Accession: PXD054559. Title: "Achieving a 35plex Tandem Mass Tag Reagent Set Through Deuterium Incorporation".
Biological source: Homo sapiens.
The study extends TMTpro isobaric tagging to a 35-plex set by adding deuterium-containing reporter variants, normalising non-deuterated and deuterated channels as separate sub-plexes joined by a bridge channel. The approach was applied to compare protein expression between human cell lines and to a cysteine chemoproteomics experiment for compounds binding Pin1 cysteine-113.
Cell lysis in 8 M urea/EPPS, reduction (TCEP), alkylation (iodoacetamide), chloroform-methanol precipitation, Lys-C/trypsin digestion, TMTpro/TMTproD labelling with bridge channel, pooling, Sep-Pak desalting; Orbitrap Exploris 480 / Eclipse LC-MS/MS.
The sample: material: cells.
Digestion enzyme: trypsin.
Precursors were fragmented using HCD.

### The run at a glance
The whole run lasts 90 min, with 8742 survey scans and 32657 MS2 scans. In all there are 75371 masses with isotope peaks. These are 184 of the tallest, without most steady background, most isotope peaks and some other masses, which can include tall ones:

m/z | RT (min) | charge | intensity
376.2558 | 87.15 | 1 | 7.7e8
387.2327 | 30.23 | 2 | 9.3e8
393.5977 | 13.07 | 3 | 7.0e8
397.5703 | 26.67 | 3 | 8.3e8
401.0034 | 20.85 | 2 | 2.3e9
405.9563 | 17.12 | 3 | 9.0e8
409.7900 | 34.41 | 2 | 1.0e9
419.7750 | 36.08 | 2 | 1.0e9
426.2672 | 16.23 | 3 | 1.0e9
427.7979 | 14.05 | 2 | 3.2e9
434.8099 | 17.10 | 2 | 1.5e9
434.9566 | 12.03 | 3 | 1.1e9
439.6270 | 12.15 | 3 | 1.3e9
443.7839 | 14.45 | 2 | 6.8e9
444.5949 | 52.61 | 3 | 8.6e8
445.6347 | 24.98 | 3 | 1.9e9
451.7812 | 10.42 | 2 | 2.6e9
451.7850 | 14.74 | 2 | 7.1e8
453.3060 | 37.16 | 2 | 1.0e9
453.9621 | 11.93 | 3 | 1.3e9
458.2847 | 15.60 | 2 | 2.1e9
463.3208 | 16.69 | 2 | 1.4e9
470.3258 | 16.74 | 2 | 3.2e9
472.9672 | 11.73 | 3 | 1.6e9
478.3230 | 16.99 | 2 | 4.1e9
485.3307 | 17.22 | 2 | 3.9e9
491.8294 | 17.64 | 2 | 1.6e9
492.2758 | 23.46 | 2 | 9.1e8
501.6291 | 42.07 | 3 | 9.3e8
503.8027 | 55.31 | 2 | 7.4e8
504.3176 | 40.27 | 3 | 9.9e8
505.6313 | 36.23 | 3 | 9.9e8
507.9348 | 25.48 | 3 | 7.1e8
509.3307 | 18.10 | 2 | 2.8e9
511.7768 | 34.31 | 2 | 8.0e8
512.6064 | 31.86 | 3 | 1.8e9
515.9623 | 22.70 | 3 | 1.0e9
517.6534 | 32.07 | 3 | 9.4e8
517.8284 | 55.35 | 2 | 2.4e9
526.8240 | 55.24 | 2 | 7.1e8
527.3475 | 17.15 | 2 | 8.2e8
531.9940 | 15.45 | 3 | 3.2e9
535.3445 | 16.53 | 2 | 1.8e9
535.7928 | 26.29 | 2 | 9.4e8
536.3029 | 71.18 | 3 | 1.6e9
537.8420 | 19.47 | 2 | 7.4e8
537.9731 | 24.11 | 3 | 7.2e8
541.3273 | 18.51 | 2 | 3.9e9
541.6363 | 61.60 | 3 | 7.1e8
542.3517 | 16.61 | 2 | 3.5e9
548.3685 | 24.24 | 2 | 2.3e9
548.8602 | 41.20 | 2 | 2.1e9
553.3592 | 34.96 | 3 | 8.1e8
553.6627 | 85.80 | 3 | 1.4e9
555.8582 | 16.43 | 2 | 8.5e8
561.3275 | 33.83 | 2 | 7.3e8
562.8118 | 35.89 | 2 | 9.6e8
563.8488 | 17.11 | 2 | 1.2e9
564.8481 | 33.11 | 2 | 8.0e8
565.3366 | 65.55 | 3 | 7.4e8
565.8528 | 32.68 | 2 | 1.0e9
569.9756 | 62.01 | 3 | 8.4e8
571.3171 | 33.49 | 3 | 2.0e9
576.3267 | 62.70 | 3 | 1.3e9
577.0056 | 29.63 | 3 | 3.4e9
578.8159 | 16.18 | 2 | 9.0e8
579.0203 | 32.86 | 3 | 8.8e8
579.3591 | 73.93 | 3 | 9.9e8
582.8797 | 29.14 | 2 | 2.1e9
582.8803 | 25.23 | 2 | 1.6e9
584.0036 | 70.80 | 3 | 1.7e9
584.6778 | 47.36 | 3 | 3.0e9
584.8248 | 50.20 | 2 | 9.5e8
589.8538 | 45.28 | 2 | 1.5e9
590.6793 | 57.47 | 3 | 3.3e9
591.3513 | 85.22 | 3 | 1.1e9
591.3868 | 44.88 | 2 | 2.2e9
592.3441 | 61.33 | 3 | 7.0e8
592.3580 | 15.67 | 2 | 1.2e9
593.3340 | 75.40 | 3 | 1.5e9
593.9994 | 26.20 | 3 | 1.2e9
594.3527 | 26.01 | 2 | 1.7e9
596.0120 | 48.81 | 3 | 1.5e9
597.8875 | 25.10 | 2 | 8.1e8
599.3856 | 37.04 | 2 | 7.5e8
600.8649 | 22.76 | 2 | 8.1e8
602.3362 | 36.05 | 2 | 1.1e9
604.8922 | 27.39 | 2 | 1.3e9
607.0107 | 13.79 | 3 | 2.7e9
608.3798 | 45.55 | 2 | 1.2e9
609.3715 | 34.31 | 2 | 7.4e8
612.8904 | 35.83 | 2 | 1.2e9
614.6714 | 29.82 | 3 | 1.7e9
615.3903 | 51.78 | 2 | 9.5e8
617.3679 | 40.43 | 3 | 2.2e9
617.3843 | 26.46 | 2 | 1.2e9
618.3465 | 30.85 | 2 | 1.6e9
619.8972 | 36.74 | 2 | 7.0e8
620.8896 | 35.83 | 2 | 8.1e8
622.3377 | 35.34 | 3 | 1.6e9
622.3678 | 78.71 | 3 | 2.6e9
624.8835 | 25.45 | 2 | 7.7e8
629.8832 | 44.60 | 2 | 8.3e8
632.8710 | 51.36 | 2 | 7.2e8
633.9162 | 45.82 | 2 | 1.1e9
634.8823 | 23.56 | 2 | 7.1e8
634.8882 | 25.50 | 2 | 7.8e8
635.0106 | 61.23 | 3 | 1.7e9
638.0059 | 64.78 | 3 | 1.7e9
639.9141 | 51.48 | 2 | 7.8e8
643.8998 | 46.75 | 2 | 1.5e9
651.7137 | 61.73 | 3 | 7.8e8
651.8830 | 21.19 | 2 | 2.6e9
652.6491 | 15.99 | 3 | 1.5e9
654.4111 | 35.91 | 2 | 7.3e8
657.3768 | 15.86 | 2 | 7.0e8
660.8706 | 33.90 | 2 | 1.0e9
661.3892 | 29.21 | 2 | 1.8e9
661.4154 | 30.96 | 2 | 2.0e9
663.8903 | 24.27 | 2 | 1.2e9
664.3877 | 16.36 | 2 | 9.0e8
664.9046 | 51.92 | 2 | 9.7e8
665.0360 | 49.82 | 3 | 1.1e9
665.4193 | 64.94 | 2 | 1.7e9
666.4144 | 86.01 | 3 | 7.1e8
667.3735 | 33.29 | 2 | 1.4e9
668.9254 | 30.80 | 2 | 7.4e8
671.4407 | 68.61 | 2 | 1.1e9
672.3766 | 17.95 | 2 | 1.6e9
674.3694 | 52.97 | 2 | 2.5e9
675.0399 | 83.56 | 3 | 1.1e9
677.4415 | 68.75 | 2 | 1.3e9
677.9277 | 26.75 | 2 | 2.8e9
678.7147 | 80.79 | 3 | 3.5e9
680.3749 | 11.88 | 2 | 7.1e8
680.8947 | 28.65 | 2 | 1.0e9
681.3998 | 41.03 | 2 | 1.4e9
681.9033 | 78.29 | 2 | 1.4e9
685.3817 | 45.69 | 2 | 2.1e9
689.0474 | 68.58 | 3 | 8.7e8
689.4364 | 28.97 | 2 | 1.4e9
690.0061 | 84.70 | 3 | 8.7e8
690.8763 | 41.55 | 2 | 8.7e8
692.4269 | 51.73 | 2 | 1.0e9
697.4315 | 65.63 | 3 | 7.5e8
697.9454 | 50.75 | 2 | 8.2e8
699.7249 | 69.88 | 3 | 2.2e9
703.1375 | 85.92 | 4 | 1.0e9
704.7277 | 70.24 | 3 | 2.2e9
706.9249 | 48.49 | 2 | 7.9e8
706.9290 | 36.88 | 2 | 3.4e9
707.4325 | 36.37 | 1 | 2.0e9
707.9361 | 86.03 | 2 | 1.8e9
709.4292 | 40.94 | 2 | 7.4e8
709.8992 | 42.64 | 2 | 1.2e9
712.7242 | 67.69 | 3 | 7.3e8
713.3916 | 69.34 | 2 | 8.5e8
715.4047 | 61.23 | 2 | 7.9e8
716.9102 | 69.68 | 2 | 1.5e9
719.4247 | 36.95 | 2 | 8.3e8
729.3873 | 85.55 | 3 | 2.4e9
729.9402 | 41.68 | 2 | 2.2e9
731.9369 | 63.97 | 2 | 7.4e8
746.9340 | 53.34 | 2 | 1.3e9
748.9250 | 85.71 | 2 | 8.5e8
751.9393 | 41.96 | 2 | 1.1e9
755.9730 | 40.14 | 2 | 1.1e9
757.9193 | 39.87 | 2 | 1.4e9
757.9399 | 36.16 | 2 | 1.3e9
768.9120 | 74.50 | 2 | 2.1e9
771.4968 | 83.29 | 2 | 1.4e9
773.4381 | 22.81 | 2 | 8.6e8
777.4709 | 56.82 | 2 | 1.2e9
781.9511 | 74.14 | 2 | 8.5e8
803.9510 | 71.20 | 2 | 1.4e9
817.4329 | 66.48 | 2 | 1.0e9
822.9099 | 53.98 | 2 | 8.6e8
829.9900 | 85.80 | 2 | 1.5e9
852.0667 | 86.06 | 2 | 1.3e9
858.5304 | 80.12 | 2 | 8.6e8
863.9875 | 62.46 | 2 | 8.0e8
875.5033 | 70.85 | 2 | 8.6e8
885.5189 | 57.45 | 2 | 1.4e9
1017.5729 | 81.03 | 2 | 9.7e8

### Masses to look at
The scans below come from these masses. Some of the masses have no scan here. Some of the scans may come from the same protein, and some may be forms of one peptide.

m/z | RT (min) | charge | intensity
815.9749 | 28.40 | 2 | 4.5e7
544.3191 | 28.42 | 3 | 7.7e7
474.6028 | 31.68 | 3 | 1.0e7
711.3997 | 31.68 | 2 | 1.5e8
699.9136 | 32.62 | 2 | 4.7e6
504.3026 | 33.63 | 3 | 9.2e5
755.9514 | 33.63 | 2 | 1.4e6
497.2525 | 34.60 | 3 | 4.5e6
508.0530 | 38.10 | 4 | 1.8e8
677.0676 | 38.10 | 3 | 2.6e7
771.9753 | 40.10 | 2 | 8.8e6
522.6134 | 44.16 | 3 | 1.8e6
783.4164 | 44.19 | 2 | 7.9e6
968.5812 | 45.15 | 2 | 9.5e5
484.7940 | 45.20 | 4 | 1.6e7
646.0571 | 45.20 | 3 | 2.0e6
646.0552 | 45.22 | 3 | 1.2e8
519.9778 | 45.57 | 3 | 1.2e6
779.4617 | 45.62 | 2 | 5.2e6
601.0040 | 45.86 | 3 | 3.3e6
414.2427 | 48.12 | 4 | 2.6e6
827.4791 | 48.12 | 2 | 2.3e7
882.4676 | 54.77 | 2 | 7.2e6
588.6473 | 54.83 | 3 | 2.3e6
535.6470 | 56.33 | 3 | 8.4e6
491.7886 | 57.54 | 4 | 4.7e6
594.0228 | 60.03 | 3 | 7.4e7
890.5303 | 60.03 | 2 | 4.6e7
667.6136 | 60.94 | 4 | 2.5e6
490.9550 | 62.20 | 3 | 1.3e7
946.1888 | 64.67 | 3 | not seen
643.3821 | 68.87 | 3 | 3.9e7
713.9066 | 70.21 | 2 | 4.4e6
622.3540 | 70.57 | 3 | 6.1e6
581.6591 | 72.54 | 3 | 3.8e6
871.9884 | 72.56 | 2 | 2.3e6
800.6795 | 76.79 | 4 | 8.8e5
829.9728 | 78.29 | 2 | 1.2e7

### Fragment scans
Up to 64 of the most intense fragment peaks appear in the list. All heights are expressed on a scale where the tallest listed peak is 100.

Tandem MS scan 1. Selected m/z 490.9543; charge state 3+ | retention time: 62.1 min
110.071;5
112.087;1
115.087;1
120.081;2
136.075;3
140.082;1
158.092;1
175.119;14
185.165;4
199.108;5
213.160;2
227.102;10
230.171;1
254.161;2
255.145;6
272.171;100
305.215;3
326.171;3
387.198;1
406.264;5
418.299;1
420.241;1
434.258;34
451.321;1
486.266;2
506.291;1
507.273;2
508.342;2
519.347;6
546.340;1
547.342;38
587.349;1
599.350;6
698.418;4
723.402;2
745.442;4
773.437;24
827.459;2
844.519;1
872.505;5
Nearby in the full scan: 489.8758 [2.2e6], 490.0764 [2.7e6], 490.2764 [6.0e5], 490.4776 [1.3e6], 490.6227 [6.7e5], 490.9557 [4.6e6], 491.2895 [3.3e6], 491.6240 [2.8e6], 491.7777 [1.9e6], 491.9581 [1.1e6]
Interpreted peaks:
175.119	y1 +R
272.171	y2 +P
387.198	y3 +D
486.266	y4 +V
599.350	y5 +L
698.418	y6 +V
827.459	y7 +E
434.258	b1 +(tmtpro)-E
547.342	b2 +I
773.437	b4 +PE
872.505	b5 +V
158.092	y1-NH3
254.161	y2-H2O
255.145	y2-NH3
406.264	a1
519.347	a2
745.442	a4
185.165	internal VL-CO
199.108	internal PE-CO
213.160	internal VL
227.102	internal PE
326.171	internal PEV
112.087	imm. R-NH3
305.215	whole tag
Matches:
  (tmtpro)-EIPEVLVDPR | confident, 99%

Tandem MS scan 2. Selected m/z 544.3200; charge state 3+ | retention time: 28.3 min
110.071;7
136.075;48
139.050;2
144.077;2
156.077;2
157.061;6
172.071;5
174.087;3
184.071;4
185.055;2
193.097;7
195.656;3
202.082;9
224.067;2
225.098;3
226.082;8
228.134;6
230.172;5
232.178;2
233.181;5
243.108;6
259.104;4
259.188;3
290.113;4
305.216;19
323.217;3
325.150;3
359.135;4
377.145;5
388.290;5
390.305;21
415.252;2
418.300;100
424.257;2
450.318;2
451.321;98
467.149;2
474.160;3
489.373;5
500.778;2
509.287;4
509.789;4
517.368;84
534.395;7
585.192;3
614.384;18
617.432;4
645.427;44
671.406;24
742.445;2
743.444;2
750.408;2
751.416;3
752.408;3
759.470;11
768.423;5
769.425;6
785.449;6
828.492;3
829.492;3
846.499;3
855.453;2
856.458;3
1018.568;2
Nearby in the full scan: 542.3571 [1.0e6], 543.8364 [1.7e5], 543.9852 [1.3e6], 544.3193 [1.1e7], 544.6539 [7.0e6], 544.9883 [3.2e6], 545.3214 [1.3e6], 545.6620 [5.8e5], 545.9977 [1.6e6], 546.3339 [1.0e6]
Interpreted peaks:
451.321	y1 +K(tmtpro)
614.384	y2 +Y
671.406	y3 +G
785.449	y4 +N
418.300	b1 +(tmtpro)-I
517.368	b2 +V
645.427	b3 +Q
759.470	b4 +N
846.499	b5 +S
768.423	y4-NH3
855.453	y5-NH3
742.445	b4-NH3
828.492	b5-H2O
390.305	a1
489.373	a2
617.432	a3
144.077	internal NG-CO
172.071	internal NG
174.087	internal NS-CO
184.071	internal NS-H2O
202.082	internal NS
228.134	internal VQ
243.108	internal QN
259.104	internal SNG
136.075	imm. Y
305.216	whole tag
Matches:
  (tmtpro)-IVQNSNGYK(tmtpro) | confident, 99%

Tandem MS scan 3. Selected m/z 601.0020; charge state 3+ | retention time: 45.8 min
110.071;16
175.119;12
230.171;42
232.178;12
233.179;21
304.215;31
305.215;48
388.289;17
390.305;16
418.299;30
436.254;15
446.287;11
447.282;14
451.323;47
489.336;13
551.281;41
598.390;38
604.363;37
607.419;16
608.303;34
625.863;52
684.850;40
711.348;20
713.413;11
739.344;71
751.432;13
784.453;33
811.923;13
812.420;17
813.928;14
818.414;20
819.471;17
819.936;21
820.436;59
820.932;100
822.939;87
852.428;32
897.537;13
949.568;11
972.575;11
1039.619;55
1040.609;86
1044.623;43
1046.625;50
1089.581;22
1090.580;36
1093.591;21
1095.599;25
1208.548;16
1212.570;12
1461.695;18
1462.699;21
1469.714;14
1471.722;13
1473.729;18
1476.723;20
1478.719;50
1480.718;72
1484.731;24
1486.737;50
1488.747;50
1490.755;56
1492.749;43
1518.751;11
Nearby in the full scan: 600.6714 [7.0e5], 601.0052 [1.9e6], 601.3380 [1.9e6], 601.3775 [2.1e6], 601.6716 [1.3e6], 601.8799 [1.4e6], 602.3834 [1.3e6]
Interpreted peaks:
451.323	y1 +K(tmtpro)
607.419	y2 +R
304.215	y2²⁺
949.568	y5 +LND
625.863	y8²⁺ +GML
436.254	b1 +(tmtpro)-M
551.281	b2 +N(deam)
608.303	b3 +G
739.344	b4 +M
852.428	b5 +L
819.471	y4-NH3
711.348	a4
305.215	whole tag
Matches:
  (tmtpro)-MN(deam)GMLLNDRK(tmtpro) | confident, 99%

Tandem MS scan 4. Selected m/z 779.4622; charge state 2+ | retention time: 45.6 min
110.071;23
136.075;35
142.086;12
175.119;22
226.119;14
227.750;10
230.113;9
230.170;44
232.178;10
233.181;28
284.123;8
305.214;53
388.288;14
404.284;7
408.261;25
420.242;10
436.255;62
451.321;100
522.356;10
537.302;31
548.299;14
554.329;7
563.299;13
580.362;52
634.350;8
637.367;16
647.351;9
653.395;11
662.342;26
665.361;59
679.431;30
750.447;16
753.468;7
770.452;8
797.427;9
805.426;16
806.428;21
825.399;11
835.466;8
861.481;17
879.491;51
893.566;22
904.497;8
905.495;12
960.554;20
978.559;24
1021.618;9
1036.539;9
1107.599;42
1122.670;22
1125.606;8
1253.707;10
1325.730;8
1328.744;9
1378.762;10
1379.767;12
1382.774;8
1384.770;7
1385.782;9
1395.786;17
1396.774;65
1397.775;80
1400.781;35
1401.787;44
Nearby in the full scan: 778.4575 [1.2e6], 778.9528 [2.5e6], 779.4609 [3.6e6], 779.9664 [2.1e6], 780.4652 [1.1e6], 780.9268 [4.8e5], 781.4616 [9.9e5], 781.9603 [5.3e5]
Interpreted peaks:
451.321	y1 +K(tmtpro)
580.362	y2 +E
679.431	y3 +V
893.566	y5 +LT
1021.618	y6 +Q
1122.670	y7 +T
436.255	b1 +(tmtpro)-M
537.302	b2 +T
665.361	b3 +Q
879.491	b5 +LT
978.559	b6 +V
1107.599	b7 +E
647.351	b3-H2O
861.481	b5-H2O
960.554	b6-H2O
408.261	a1
637.367	a3
770.452	precursor-H2O²⁺
230.113	internal TQ
305.214	whole tag
Matches:
  (tmtpro)-MTQLTVEK(tmtpro) | confident, 99%

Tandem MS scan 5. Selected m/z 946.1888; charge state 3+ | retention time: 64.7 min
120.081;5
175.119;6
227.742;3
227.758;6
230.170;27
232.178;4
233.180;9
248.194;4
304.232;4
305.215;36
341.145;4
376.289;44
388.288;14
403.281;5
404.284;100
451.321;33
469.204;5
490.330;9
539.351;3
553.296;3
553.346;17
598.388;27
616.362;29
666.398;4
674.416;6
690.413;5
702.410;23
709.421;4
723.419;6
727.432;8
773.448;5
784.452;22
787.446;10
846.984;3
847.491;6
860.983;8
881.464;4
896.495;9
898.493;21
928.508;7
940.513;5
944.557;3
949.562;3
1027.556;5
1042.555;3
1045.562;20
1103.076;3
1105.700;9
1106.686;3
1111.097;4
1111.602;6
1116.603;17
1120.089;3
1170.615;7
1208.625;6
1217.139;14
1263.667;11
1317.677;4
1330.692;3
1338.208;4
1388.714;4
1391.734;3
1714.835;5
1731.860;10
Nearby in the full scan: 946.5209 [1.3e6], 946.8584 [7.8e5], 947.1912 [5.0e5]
Interpreted peaks:
451.321	y1 +K(tmtpro)
598.388	y2 +F
727.432	y3 +E
784.452	y4 +G
898.493	y5 +N
1045.562	y6 +F
1116.603	y7 +A
1263.667	y8 +F
1391.734	y9 +Q
1731.860	y12 +PEN
1111.097	y14²⁺ +GK(tmtpro)
1217.139	y16²⁺ +PD
404.284	b1 +(tmtpro)-V
616.362	b3 +PD
1105.700	b5 +GK(tmtpro)
553.346	b5²⁺
666.398	b7²⁺ +PE
723.419	b8²⁺ +N
787.446	b9²⁺ +Q
860.983	b10²⁺ +F
896.495	b11²⁺ +A
1120.089	b15²⁺
709.421	y3-H2O
881.464	y5-NH3
1027.556	y6-H2O
1714.835	y12-NH3
1208.625	y16-NH3²⁺
376.289	a1
940.513	precursor-NH3³⁺
341.145	internal PEN
469.204	internal PENQ
490.330	internal GK(tmtpro)
702.410	internal PDGK(tmtpro)
773.448	internal K(tmtpro)PEN
928.508	internal PDGK(tmtpro)PE
120.081	imm. F
305.215	whole tag
1111.602	y14²⁺ M+1
Matches:
  (tmtpro)-VPDGK(tmtpro)PENQFAFNGEFK(tmtpro) | confident, 99%

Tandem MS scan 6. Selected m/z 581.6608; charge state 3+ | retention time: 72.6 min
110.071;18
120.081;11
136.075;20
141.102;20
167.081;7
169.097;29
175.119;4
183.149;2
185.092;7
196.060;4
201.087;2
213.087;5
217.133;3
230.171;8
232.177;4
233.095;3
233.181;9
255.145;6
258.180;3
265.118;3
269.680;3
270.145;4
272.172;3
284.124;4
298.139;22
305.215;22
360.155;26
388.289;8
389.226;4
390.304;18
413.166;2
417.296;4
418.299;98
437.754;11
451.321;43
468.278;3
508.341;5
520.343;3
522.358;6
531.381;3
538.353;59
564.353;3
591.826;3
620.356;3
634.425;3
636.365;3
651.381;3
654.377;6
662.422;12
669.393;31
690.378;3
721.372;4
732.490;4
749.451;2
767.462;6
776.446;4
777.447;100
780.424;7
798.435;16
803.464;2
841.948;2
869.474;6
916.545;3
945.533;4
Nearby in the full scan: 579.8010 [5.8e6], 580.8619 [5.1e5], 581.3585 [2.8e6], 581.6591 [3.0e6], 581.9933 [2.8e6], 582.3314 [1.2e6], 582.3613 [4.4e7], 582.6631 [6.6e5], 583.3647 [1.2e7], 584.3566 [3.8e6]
Interpreted peaks:
451.321	y1 +K(tmtpro)
538.353	y2 +S
269.680	y2²⁺
669.393	y3 +M
798.435	y4 +E
869.474	y5 +A
418.299	b1 +(tmtpro)-I
662.422	b3 +PF
777.447	b4 +D
945.533	b6 +PA
520.343	y2-H2O
651.381	y3-H2O
780.424	y4-H2O
390.304	a1
634.425	a3
749.451	a4
141.102	internal PA-CO
169.097	internal PA
185.092	internal DP-CO
201.087	internal AE
213.087	internal DP
284.124	internal DPA
298.139	internal PAE
360.155	internal PFD
413.166	internal DPAE
120.081	imm. F
305.215	whole tag
Matches:
  (tmtpro)-IPFDPAEMSK(tmtpro) | confident, 99%

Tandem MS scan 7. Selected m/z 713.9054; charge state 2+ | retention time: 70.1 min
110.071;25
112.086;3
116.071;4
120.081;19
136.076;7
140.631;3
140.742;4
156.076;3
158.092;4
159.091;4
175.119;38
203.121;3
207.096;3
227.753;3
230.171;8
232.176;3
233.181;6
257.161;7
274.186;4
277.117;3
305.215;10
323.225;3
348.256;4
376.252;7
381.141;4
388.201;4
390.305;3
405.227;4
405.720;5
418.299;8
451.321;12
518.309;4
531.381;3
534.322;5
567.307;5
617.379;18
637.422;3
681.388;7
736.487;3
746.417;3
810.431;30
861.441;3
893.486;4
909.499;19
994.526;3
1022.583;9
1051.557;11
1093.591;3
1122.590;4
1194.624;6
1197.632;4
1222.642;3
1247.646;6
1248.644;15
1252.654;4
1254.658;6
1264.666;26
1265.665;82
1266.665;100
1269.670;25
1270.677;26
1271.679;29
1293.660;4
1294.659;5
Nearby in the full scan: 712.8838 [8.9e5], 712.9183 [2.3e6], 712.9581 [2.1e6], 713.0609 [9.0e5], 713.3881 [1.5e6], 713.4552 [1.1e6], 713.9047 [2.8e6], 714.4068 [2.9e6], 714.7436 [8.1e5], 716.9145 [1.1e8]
Interpreted peaks:
175.119	y1 +R
274.186	y2 +V
405.227	y3 +M
518.309	y4 +L
617.379	y5 +V
746.417	y6 +E
893.486	y7 +F
994.526	y8 +T
1051.557	y9 +G
376.252	b1 +(tmtpro)-A
534.322	b3 +GT
681.388	b4 +F
810.431	b5 +E
909.499	b6 +V
1022.583	b7 +L
158.092	y1-NH3
257.161	y2-NH3
388.201	y3-NH3
348.256	a1
112.086	imm. R-NH3
120.081	imm. F
305.215	whole tag
Matches:
  (tmtpro)-AGTFEVLMVR | confident, 99%

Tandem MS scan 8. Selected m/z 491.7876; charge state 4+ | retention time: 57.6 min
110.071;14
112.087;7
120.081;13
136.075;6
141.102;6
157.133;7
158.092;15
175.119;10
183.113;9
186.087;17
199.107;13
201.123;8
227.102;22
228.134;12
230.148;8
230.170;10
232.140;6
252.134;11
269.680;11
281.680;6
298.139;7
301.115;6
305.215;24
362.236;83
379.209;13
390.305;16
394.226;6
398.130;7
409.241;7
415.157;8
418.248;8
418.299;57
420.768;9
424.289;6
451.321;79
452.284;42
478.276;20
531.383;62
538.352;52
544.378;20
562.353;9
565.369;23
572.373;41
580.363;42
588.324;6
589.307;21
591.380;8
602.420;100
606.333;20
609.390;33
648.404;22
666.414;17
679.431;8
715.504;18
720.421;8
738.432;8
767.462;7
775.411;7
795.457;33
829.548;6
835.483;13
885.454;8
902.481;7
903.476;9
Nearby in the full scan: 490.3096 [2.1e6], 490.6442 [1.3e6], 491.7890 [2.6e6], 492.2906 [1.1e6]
Interpreted peaks:
451.321	y1 +K(tmtpro)
538.352	y2 +S
269.680	y2²⁺
609.390	y3 +A
738.432	y4 +E
835.483	y5 +P
418.248	y5²⁺
418.299	b1 +(tmtpro)-L
531.383	b2 +I
602.420	b3 +A
715.504	b4 +I
829.548	b5 +N
591.380	y3-H2O
720.421	y4-H2O
409.241	y5-H2O²⁺
390.305	a1
298.139	internal PEA
301.115	internal AND
415.157	internal NAND
305.215	whole tag
Matches:
  (tmtpro)-LIAINANDPEASK(tmtpro) | confident, 99%

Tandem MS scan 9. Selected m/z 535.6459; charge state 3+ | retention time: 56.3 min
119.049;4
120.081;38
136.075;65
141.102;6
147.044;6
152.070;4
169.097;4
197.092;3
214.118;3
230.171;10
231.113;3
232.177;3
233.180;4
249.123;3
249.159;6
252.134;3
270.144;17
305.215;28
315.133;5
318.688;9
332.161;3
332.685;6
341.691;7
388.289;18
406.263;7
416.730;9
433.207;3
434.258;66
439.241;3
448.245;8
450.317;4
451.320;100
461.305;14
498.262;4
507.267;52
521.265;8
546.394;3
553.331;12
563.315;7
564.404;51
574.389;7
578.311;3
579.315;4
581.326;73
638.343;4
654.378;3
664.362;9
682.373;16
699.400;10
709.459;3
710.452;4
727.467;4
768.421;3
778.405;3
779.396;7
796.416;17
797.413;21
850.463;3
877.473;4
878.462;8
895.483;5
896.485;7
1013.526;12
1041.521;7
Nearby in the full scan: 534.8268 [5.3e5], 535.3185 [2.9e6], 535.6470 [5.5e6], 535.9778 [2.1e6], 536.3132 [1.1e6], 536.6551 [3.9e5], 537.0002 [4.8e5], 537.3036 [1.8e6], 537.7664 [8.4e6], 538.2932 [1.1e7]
Interpreted peaks: no ion series assigned
Matches: no peptide assigned

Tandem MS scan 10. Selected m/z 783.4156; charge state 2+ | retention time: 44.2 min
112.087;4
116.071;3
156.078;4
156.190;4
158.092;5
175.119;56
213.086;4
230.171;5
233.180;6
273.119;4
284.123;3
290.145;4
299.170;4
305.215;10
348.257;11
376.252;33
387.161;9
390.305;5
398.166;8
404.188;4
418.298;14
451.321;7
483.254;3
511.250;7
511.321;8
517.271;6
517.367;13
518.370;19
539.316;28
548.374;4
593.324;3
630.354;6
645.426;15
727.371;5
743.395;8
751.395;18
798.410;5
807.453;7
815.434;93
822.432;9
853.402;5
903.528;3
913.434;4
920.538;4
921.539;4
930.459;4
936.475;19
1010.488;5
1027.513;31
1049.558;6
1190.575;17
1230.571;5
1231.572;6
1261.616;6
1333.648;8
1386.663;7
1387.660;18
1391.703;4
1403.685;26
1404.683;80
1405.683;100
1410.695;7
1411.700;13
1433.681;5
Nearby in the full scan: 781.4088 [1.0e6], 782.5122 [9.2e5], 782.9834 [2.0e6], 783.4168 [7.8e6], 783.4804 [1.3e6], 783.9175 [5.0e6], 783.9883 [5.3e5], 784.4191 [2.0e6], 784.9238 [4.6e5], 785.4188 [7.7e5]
Interpreted peaks:
175.119	y1 +R
290.145	y2 +D
404.188	y3 +N
517.271	y4 +L
630.354	y5 +L
815.434	y7 +AN
930.459	y8 +D
1027.513	y9 +P
1190.575	y10 +Y
376.252	b1 +(tmtpro)-A
539.316	b2 +Y
751.395	b4 +PD
822.432	b5 +A
936.475	b6 +N
1049.558	b7 +L
1391.703	b10 +LND
158.092	y1-NH3
273.119	y2-NH3
387.161	y3-NH3
727.371	y6-NH3
798.410	y7-NH3
913.434	y8-NH3
1010.488	y9-NH3
348.257	a1
511.321	a2
213.086	internal PD
284.123	internal PDA
299.170	internal ANL
398.166	internal PDAN
511.250	internal PDANL
112.087	imm. R-NH3
305.215	whole tag
Matches:
  (tmtpro)-AYPDANLLNDR | confident, 99%

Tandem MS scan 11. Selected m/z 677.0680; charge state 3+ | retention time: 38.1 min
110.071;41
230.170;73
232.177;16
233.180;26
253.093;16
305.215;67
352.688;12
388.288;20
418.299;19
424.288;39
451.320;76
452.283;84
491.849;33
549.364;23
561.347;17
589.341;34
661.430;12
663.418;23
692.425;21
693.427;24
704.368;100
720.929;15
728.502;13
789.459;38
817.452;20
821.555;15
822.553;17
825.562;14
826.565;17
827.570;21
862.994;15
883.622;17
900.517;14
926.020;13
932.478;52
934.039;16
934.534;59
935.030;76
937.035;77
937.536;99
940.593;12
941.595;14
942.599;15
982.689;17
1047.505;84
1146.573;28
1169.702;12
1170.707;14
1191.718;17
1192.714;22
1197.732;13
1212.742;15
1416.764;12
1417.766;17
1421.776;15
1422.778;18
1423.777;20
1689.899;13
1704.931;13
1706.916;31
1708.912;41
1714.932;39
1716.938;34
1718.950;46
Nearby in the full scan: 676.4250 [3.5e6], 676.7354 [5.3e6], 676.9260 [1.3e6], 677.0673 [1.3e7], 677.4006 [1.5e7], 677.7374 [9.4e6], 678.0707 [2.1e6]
Interpreted peaks:
451.320	y1 +K(tmtpro)
883.622	y2 +K(tmtpro)
982.689	y3 +V
491.849	y3²⁺
549.364	y4²⁺ +D
1212.742	y5 +D
663.418	y6²⁺ +I
720.929	y7²⁺ +D
789.459	y8²⁺ +H
452.283	b1 +(tmtpro)-F
589.341	b2 +H
704.368	b3 +D
352.688	b3²⁺
817.452	b4 +I
932.478	b5 +D
1047.505	b6 +D
1146.573	b7 +V
424.288	a1
561.347	a2
110.071	imm. H
305.215	whole tag
Matches:
  (tmtpro)-FHDIDDVK(tmtpro)K(tmtpro) | confident, 99%

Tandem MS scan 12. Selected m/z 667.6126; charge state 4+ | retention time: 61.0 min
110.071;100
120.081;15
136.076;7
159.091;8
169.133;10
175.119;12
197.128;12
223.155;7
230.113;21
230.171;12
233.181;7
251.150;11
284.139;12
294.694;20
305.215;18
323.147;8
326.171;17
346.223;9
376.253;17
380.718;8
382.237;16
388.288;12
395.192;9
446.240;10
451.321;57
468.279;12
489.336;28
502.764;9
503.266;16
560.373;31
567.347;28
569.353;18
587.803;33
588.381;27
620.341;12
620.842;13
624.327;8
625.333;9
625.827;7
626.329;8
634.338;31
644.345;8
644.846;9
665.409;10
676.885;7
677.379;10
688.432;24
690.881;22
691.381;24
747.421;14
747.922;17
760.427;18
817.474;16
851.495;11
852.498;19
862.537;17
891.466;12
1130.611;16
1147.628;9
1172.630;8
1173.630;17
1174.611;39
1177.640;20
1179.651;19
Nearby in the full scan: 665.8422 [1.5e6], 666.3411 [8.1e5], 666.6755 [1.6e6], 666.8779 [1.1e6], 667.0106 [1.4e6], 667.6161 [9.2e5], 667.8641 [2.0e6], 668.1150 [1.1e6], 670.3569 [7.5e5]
Interpreted peaks:
451.321	y1 +K(tmtpro)
588.381	y2 +H
294.694	y2²⁺
760.427	y4 +GD
380.718	y4²⁺
891.466	y5 +M
446.240	y5²⁺
1174.611	y7 +PW
587.803	y7²⁺
644.345	y8²⁺ +I
376.253	b1 +(tmtpro)-A
489.336	b2 +L
560.373	b3 +A
688.432	b4 +Q
817.474	b5 +E
1130.611	b8 +QGQ
634.338	b9²⁺ +H
690.881	b10²⁺ +L
747.421	b11²⁺ +I
625.333	b9-H2O²⁺
625.827	b9-NH3²⁺
223.155	internal HL-CO
251.150	internal HL
284.139	internal PW
323.147	internal GQH
110.071	imm. H
159.091	imm. W
305.215	whole tag
626.329	b9-NH3²⁺ M+1
644.846	y8²⁺ M+1
691.381	b10²⁺ M+1
747.922	b11²⁺ M+1
Matches:
  (tmtpro)-ALAQEQGQHLIPWMGDHK(tmtpro) | confident, 99%

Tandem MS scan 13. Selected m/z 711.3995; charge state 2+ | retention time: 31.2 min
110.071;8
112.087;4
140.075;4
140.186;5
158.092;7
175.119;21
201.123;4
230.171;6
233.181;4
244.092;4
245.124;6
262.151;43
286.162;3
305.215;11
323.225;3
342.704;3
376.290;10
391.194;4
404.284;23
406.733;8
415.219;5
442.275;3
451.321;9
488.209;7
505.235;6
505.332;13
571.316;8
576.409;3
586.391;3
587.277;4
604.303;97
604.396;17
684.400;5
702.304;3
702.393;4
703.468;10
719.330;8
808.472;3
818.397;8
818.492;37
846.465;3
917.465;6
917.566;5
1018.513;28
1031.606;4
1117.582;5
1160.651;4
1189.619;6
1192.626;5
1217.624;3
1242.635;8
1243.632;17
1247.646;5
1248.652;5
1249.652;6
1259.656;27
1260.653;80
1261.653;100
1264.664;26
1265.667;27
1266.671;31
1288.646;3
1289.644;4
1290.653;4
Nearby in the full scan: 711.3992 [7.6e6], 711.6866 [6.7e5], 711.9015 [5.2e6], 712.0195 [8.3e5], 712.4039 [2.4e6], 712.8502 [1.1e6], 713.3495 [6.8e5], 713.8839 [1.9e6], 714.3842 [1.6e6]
Interpreted peaks:
175.119	y1 +R
262.151	y2 +S
391.194	y3 +E
505.235	y4 +N
604.303	y5 +V
719.330	y6 +D
818.397	y7 +V
917.465	y8 +V
1018.513	y9 +T
404.284	b1 +(tmtpro)-V
505.332	b2 +T
604.396	b3 +V
703.468	b4 +V
818.492	b5 +D
917.566	b6 +V
1031.606	b7 +N
1160.651	b8 +E
158.092	y1-NH3
245.124	y2-NH3
488.209	y4-NH3
587.277	y5-NH3
702.304	y6-NH3
586.391	b3-H2O
376.290	a1
576.409	a3
702.393	precursor-H2O²⁺
201.123	internal TV
244.092	internal NE
415.219	internal TVVD
112.087	imm. R-NH3
305.215	whole tag
Matches:
  (tmtpro)-VTVVDVNESR | confident, 99%

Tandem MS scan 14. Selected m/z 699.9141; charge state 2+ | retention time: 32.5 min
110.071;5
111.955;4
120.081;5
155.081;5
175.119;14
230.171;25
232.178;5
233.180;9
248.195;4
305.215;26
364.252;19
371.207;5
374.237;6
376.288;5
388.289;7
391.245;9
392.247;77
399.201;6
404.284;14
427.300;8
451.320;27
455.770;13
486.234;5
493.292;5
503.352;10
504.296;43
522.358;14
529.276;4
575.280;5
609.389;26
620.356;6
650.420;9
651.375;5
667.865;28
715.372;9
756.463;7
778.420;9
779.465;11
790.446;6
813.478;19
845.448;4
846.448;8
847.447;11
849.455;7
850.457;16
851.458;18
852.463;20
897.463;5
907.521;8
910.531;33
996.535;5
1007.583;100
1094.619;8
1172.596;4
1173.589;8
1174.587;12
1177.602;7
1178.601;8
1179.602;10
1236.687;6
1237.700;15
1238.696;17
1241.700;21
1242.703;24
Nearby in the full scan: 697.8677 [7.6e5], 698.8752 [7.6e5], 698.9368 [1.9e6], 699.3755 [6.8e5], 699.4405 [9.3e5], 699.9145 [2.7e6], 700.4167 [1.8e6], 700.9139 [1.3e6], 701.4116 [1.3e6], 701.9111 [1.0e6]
Interpreted peaks:
451.320	y1 +K(tmtpro)
522.358	y2 +A
609.389	y3 +S
756.463	y4 +F
813.478	y5 +G
910.531	y6 +P
455.770	y6²⁺
1007.583	y7 +P
504.296	y7²⁺
392.247	b1 +(tmtpro)-S
790.446	b5
364.252	a1
155.081	internal PG
399.201	internal PPGF
486.234	internal PPGFS
120.081	imm. F
305.215	whole tag
Matches:
  (tmtpro)-SPPGFSAK(tmtpro) | confident, 99%

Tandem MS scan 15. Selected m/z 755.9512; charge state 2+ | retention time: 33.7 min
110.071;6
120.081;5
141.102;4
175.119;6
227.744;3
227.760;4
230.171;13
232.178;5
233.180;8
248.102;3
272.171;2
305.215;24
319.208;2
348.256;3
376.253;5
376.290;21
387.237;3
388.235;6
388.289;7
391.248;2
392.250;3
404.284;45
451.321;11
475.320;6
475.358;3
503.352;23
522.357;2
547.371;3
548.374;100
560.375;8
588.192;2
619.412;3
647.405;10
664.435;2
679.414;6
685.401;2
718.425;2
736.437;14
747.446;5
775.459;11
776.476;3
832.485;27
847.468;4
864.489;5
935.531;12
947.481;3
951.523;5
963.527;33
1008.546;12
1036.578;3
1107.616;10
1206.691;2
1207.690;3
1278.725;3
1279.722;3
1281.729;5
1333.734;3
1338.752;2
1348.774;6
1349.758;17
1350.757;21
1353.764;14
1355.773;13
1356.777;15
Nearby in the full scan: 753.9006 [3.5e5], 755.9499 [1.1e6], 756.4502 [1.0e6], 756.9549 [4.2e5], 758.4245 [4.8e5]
Interpreted peaks:
451.321	y1 +K(tmtpro)
548.374	y2 +P
679.414	y3 +M
736.437	y4 +G
864.489	y5 +Q
951.523	y6 +S
1008.546	y7 +G
1107.616	y8 +V
404.284	b1 +(tmtpro)-V
503.352	b2 +V
560.375	b3 +G
647.405	b4 +S
775.459	b5 +Q
832.485	b6 +G
963.527	b7 +M
718.425	y4-H2O
847.468	y5-NH3
376.290	a1
475.358	a2
619.412	a4
935.531	a7
305.215	whole tag
Matches:
  (tmtpro)-VVGSQGMPK(tmtpro) | confident, 99%

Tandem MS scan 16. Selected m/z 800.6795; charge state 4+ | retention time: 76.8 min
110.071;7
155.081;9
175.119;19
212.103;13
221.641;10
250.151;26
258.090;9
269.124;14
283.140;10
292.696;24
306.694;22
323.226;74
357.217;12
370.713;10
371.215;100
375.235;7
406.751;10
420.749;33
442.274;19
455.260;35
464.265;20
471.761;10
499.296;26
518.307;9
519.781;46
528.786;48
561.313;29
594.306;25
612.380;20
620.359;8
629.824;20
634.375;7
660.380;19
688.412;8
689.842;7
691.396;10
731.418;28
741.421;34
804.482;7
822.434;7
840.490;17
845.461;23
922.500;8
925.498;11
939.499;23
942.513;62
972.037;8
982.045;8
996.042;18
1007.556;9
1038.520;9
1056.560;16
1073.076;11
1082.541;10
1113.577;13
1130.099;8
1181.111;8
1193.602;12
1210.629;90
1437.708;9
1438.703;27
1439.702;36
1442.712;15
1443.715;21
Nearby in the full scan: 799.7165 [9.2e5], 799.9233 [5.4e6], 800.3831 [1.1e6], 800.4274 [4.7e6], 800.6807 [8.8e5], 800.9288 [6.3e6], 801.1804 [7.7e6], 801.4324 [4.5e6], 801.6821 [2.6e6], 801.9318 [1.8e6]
Interpreted peaks: no ion series assigned
Matches: no confident match

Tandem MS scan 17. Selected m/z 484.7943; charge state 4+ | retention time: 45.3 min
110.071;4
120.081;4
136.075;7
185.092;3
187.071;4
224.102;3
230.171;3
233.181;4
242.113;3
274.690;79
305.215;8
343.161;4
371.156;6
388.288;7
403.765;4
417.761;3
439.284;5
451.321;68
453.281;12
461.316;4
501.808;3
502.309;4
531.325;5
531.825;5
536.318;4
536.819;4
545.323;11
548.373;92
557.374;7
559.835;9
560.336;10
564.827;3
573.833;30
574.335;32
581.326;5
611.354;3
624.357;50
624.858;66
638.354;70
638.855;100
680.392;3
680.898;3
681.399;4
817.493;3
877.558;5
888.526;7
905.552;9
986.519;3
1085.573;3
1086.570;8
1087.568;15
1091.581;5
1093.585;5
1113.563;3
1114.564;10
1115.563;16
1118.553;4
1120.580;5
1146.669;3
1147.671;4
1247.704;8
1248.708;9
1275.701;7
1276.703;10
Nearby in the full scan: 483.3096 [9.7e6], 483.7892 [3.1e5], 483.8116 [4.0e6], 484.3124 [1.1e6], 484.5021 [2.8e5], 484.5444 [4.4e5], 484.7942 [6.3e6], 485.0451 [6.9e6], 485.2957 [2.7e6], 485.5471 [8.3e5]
Interpreted peaks:
451.321	y1 +K(tmtpro)
548.373	y2 +P
274.690	y2²⁺
461.316	b1 +(tmtpro)-R
417.761	b4²⁺ +IPY
905.552	b5 +A
453.281	b5²⁺
501.808	b6²⁺ +P
545.323	b7²⁺ +S
1146.669	b8 +G
573.833	b8²⁺
1275.701	b9 +E
638.354	b9²⁺
1247.704	y9-H2O
624.357	y9-H2O²⁺
557.374	b2-NH3
817.493	b4-NH3
888.526	b5-NH3
536.318	b7-H2O²⁺
564.827	b8-H2O²⁺
877.558	a5
185.092	internal PS
187.071	internal GE
224.102	internal PSG-H2O
242.113	internal PSG
371.156	internal PSGE
136.075	imm. Y
305.215	whole tag
536.819	b7-H2O²⁺ M+1
574.335	b8²⁺ M+1
624.858	y9-H2O²⁺ M+1
638.855	b9²⁺ M+1
1147.671	b8 M+1
1248.708	y9-H2O M+1
1276.703	b9 M+1
Matches:
  (tmtpro)-RIPYAPSGEIPK(tmtpro) | confident, 99%

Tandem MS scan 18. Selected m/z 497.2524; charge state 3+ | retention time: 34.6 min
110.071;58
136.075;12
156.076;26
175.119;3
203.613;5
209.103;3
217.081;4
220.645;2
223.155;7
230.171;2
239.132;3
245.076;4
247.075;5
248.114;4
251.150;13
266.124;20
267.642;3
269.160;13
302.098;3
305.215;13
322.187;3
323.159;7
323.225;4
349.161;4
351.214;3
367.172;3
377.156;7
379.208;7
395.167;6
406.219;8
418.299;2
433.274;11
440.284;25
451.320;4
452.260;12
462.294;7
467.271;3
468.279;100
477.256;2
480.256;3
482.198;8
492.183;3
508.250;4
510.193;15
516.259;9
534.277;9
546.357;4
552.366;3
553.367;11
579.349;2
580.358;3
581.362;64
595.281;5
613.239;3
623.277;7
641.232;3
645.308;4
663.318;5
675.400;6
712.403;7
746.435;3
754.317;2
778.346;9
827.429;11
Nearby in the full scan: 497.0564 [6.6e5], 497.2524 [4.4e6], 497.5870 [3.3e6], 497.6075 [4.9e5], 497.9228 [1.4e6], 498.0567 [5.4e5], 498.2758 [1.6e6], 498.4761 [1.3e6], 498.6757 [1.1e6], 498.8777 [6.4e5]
Interpreted peaks:
156.076	y1 +H
269.160	y2 +L
406.219	y3 +H
203.613	y3²⁺
477.256	y4 +A
239.132	y4²⁺
534.277	y5 +G
267.642	y5²⁺
663.318	y6 +E
778.346	y7 +D
468.279	b1 +(tmtpro)-Y
581.362	b2 +L
712.403	b3 +M
827.429	b4 +D
251.150	y2-H2O
645.308	y6-H2O
323.159	y6-H2O²⁺
440.284	a1
553.367	a2
209.103	internal AH
217.081	internal DE-CO
245.076	internal DE
247.075	internal MD
266.124	internal GAH
302.098	internal DEG
322.187	internal AHL
379.208	internal GAHL
395.167	internal EGAH
110.071	imm. H
136.075	imm. Y
305.215	whole tag
Matches:
  (tmtpro)-YLMDEGAHLH | confident, 99%

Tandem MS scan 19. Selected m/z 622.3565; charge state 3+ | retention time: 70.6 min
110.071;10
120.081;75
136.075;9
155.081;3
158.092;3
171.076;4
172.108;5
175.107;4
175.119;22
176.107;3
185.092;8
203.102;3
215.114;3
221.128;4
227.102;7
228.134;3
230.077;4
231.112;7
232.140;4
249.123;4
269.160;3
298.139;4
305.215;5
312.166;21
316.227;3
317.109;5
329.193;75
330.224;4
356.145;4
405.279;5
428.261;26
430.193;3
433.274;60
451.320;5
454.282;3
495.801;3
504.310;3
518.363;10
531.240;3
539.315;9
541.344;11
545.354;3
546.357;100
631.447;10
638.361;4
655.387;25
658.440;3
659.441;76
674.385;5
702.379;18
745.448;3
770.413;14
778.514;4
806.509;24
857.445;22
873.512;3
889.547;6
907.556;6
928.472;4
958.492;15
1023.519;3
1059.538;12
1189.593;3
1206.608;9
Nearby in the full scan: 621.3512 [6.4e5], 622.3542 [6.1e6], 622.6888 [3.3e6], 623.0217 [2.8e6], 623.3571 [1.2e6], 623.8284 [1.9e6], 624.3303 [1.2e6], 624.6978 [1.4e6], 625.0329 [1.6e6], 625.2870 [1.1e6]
Interpreted peaks:
175.119	y1 +R
232.140	y2 +G
329.193	y3 +P
428.261	y4 +V
541.344	y5 +L
655.387	y6 +N
770.413	y7 +D
857.445	y8 +S
958.492	y9 +T
1059.538	y10 +T
1206.608	y11 +F
433.274	b1 +(tmtpro)-Q
546.357	b2 +L
659.441	b3 +I
806.509	b4 +F
907.556	b5 +T
158.092	y1-NH3
215.114	y2-NH3
312.166	y3-NH3
638.361	y6-NH3
1189.593	y11-NH3
889.547	b5-H2O
405.279	a1
518.363	a2
631.447	a3
778.514	a4
155.081	internal PG
175.107	internal TT-CO
185.092	internal TT-H2O
203.102	internal TT
221.128	internal FT-CO
228.134	internal NL
230.077	internal DN
231.112	internal FT-H2O
249.123	internal FT
317.109	internal SDN
430.193	internal SDNL
120.081	imm. F
305.215	whole tag
Matches:
  (tmtpro)-QLIFTTSDNLVPGR | confident, 99%

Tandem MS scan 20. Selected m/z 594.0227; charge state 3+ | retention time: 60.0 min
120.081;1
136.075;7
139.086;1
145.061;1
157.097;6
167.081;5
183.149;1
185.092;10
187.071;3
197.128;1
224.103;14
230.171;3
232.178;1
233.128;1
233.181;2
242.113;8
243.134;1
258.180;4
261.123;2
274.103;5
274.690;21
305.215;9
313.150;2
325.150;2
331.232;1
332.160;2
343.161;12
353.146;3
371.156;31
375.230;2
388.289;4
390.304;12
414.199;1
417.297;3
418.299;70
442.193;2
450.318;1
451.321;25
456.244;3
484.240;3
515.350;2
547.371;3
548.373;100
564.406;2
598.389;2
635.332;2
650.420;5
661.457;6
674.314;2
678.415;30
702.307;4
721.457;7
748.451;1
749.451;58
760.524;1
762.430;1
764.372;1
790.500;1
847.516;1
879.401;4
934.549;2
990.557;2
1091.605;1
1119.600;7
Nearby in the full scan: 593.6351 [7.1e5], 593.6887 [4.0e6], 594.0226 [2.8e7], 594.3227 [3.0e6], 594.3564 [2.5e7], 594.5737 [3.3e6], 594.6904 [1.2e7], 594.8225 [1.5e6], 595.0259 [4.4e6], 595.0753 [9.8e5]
Compared with scan 17, this peptide measures about 156.10 Da lighter. The peaks in common include that scan's y1, y2 and y2²⁺. Moved by the same mass: that scan's b5 to 749.451 (b4 here), b8 to 990.557 (b7 here), b9 to 1119.600 (b8 here).
Interpreted peaks:
451.321	y1 +K(tmtpro)
548.373	y2 +P
274.690	y2²⁺
661.457	y3 +I
331.232	y3²⁺
790.500	y4 +E
847.516	y5 +G
934.549	y6 +S
418.299	b1 +(tmtpro)-I
515.350	b2 +P
678.415	b3 +Y
749.451	b4 +A
990.557	b7 +PSG
1119.600	b8 +E
390.304	a1
650.420	a3
721.457	a4
1091.605	a8
145.061	internal SG
157.097	internal PS-CO
167.081	internal PS-H2O
185.092	internal PS
187.071	internal GE
224.103	internal PSG-H2O
233.128	internal PY-CO
242.113	internal PSG
243.134	internal EI
261.123	internal PY
274.103	internal SGE
313.150	internal APSG
332.160	internal PYA
371.156	internal PSGE
484.240	internal PSGEI
136.075	imm. Y
305.215	whole tag
Matches:
  (tmtpro)-IPYAPSGEIPK(tmtpro) | confident, 99%

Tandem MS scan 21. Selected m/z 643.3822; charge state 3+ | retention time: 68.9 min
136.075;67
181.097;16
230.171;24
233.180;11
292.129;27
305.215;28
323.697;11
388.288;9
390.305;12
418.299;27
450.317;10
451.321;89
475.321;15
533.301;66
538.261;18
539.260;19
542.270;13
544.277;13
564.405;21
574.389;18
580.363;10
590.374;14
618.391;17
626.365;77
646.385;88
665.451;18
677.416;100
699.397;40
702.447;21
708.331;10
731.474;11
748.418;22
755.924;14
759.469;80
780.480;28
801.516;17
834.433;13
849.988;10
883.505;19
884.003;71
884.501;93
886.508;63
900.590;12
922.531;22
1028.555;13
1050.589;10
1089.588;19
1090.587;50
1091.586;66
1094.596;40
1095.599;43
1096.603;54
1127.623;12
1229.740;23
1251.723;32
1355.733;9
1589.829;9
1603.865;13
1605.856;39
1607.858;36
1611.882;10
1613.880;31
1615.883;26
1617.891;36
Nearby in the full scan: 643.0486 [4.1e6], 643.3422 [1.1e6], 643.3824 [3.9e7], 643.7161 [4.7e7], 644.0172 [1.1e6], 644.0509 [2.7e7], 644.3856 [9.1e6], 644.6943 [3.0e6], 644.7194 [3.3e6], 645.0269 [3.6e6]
Interpreted peaks:
451.321	y1 +K(tmtpro)
580.363	y2 +E
677.416	y3 +P
1028.555	y6 +ITD(na)
1127.623	y7 +V
755.924	y11²⁺
418.299	b1 +(tmtpro)-L
475.321	b2 +G
574.389	b3 +V
702.447	b4 +Q
801.516	b5 +V
900.590	b6 +V
1251.723	b9 +ITD(na)
390.305	a1
305.215	whole tag
Matches:
  (tmtpro)-LGVQVVITDPEK(tmtpro) with a sodium ion in place of a proton (+21.982 Da); the site is not settled | fairly confident, 90%

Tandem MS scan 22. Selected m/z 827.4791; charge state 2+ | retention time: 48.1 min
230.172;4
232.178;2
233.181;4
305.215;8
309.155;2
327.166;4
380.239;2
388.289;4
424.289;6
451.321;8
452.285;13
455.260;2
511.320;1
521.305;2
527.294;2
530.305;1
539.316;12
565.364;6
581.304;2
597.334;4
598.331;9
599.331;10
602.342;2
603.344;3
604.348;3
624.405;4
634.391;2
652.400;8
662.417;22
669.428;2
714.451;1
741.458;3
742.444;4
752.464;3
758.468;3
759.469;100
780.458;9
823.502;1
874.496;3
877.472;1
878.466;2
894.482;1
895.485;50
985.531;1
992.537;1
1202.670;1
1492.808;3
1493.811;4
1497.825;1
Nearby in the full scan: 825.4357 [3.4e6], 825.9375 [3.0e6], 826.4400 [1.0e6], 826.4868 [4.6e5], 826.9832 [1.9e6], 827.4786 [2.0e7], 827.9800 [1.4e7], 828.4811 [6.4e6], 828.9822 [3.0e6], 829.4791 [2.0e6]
Interpreted peaks:
451.321	y1 +K(tmtpro)
565.364	y2 +N
662.417	y3 +P
759.469	y4 +P
380.239	y4²⁺
874.496	y5 +D
1202.670	y8 +SLQ
452.285	b1 +(tmtpro)-F
539.316	b2 +S
652.400	b3 +L
780.458	b4 +Q
895.485	b5 +D
992.537	b6 +P
741.458	y4-H2O
742.444	y4-NH3
985.531	y6-NH3
521.305	b2-H2O
634.391	b3-H2O
877.472	b5-H2O
878.466	b5-NH3
424.289	a1
511.320	a2
624.405	a3
752.464	a4
309.155	internal PPN
305.215	whole tag
Matches:
  (tmtpro)-FSLQDPPNK(tmtpro) | confident, 99%

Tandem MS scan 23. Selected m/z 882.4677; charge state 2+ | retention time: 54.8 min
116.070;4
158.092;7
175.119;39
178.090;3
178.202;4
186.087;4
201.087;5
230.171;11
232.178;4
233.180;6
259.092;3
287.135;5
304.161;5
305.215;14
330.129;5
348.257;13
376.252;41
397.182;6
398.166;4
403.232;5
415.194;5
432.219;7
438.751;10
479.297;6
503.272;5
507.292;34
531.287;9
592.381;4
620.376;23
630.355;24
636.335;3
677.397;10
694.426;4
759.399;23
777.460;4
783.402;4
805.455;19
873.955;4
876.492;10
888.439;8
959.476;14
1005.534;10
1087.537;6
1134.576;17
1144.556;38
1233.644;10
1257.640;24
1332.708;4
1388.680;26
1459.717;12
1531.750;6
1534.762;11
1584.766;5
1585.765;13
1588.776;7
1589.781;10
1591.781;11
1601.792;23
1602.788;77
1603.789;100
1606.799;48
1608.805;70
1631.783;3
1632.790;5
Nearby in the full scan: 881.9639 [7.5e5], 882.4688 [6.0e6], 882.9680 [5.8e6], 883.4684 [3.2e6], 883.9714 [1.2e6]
Interpreted peaks:
175.119	y1 +R
304.161	y2 +E
432.219	y3 +Q
531.287	y4 +V
630.355	y5 +V
759.399	y6 +E
888.439	y7 +E
959.476	y8 +A
1087.537	y9 +Q
1144.556	y10 +G
1257.640	y11 +L
1388.680	y12 +M
376.252	b1 +(tmtpro)-A
507.292	b2 +M
620.376	b3 +L
677.397	b4 +G
805.455	b5 +Q
876.492	b6 +A
1005.534	b7 +E
1134.576	b8 +E
1233.644	b9 +V
1332.708	b10 +V
158.092	y1-NH3
287.135	y2-NH3
415.194	y3-NH3
348.257	a1
479.297	a2
592.381	a3
777.460	a5
873.955	precursor-NH3²⁺
186.087	internal GQ
201.087	internal AE
259.092	internal EE
330.129	internal AEE
305.215	whole tag
Matches:
  (tmtpro)-AMLGQAEEVVQER | confident, 99%

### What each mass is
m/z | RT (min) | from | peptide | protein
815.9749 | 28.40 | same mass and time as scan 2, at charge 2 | (tmtpro)-IVQNSNGYK(tmtpro) | UGDH
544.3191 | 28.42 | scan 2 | (tmtpro)-IVQNSNGYK(tmtpro) | UGDH
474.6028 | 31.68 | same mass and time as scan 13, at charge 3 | (tmtpro)-VTVVDVNESR | UGDH
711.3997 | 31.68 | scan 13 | (tmtpro)-VTVVDVNESR | UGDH
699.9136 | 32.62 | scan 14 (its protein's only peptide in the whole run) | (tmtpro)-SPPGFSAK(tmtpro) | WIZ (rests on one peptide)
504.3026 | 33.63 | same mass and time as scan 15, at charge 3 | (tmtpro)-VVGSQGMPK(tmtpro) | TCP1
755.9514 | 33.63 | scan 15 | (tmtpro)-VVGSQGMPK(tmtpro) | TCP1
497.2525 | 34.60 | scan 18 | (tmtpro)-YLMDEGAHLH | UGDH
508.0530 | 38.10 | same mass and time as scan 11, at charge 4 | (tmtpro)-FHDIDDVK(tmtpro)K(tmtpro) | PPA2
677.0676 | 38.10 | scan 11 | (tmtpro)-FHDIDDVK(tmtpro)K(tmtpro) | PPA2
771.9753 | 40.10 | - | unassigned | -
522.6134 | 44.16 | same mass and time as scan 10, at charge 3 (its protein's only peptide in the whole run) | (tmtpro)-AYPDANLLNDR | CCND1 (rests on one peptide)
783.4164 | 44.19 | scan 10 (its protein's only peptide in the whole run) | (tmtpro)-AYPDANLLNDR | CCND1 (rests on one peptide)
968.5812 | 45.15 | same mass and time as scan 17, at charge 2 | (tmtpro)-RIPYAPSGEIPK(tmtpro) | UGDH
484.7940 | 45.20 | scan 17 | (tmtpro)-RIPYAPSGEIPK(tmtpro) | UGDH
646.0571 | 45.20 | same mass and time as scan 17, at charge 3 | (tmtpro)-RIPYAPSGEIPK(tmtpro) | UGDH
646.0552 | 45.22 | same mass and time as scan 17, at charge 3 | (tmtpro)-RIPYAPSGEIPK(tmtpro) | UGDH
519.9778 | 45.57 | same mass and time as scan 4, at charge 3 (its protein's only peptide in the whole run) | (tmtpro)-MTQLTVEK(tmtpro) | NBAS (rests on one peptide)
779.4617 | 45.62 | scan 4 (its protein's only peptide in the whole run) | (tmtpro)-MTQLTVEK(tmtpro) | NBAS (rests on one peptide)
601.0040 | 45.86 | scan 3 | (tmtpro)-MN(deam)GMLLNDRK(tmtpro) | PABPC4 (or a close relative)
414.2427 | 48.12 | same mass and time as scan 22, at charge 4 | (tmtpro)-FSLQDPPNK(tmtpro) | UGDH
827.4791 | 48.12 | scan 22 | (tmtpro)-FSLQDPPNK(tmtpro) | UGDH
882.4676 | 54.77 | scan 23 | (tmtpro)-AMLGQAEEVVQER | TCP1
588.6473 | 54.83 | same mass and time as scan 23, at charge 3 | (tmtpro)-AMLGQAEEVVQER | TCP1
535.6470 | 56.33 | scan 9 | unassigned | -
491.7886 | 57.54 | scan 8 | (tmtpro)-LIAINANDPEASK(tmtpro) | PPA2
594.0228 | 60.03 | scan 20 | (tmtpro)-IPYAPSGEIPK(tmtpro) | UGDH
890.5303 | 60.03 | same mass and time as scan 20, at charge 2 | (tmtpro)-IPYAPSGEIPK(tmtpro) | UGDH
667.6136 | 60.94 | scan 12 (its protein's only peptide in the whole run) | (tmtpro)-ALAQEQGQHLIPWMGDHK(tmtpro) | SFSWAP (rests on one peptide)
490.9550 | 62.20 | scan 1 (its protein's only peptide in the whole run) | (tmtpro)-EIPEVLVDPR | PLK1 (rests on one peptide)
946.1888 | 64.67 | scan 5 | (tmtpro)-VPDGK(tmtpro)PENQFAFNGEFK(tmtpro) | PPA2
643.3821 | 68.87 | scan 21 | (tmtpro)-LGVQVVITDPEK(tmtpro) with a sodium ion in place of a proton (+21.982 Da) (unlocalised) | TCP1
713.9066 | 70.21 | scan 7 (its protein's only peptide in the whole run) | (tmtpro)-AGTFEVLMVR | NR1D1 (or a close relative) (rests on one peptide)
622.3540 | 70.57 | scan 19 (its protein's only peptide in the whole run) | (tmtpro)-QLIFTTSDNLVPGR | NR2C2 (rests on one peptide)
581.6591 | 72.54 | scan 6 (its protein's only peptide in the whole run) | (tmtpro)-IPFDPAEMSK(tmtpro) | RIGI (rests on one peptide)
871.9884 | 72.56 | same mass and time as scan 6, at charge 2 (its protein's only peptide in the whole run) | (tmtpro)-IPFDPAEMSK(tmtpro) | RIGI (rests on one peptide)
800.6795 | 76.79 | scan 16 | unassigned | -
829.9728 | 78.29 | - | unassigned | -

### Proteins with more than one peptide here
- Scans 2, 13, 17, 18, 20 and 22: 6 peptides of UDP-glucose 6-dehydrogenase (UGDH, O60701). These scans cover residues 32-41, 116-124, 356-365 and 470-490 of its 494 residues.
- Scans 5, 8 and 11: 3 peptides of Inorganic pyrophosphatase 2, mitochondrial (PPA2, Q9H2U2). These scans cover residues 204-225 and 243-259 of its 334 residues.
- Scans 15, 21 and 23: 3 peptides of T-complex protein 1 subunit alpha (TCP1, P17987). These scans cover residues 219-227, 248-259 and 343-355 of its 556 residues.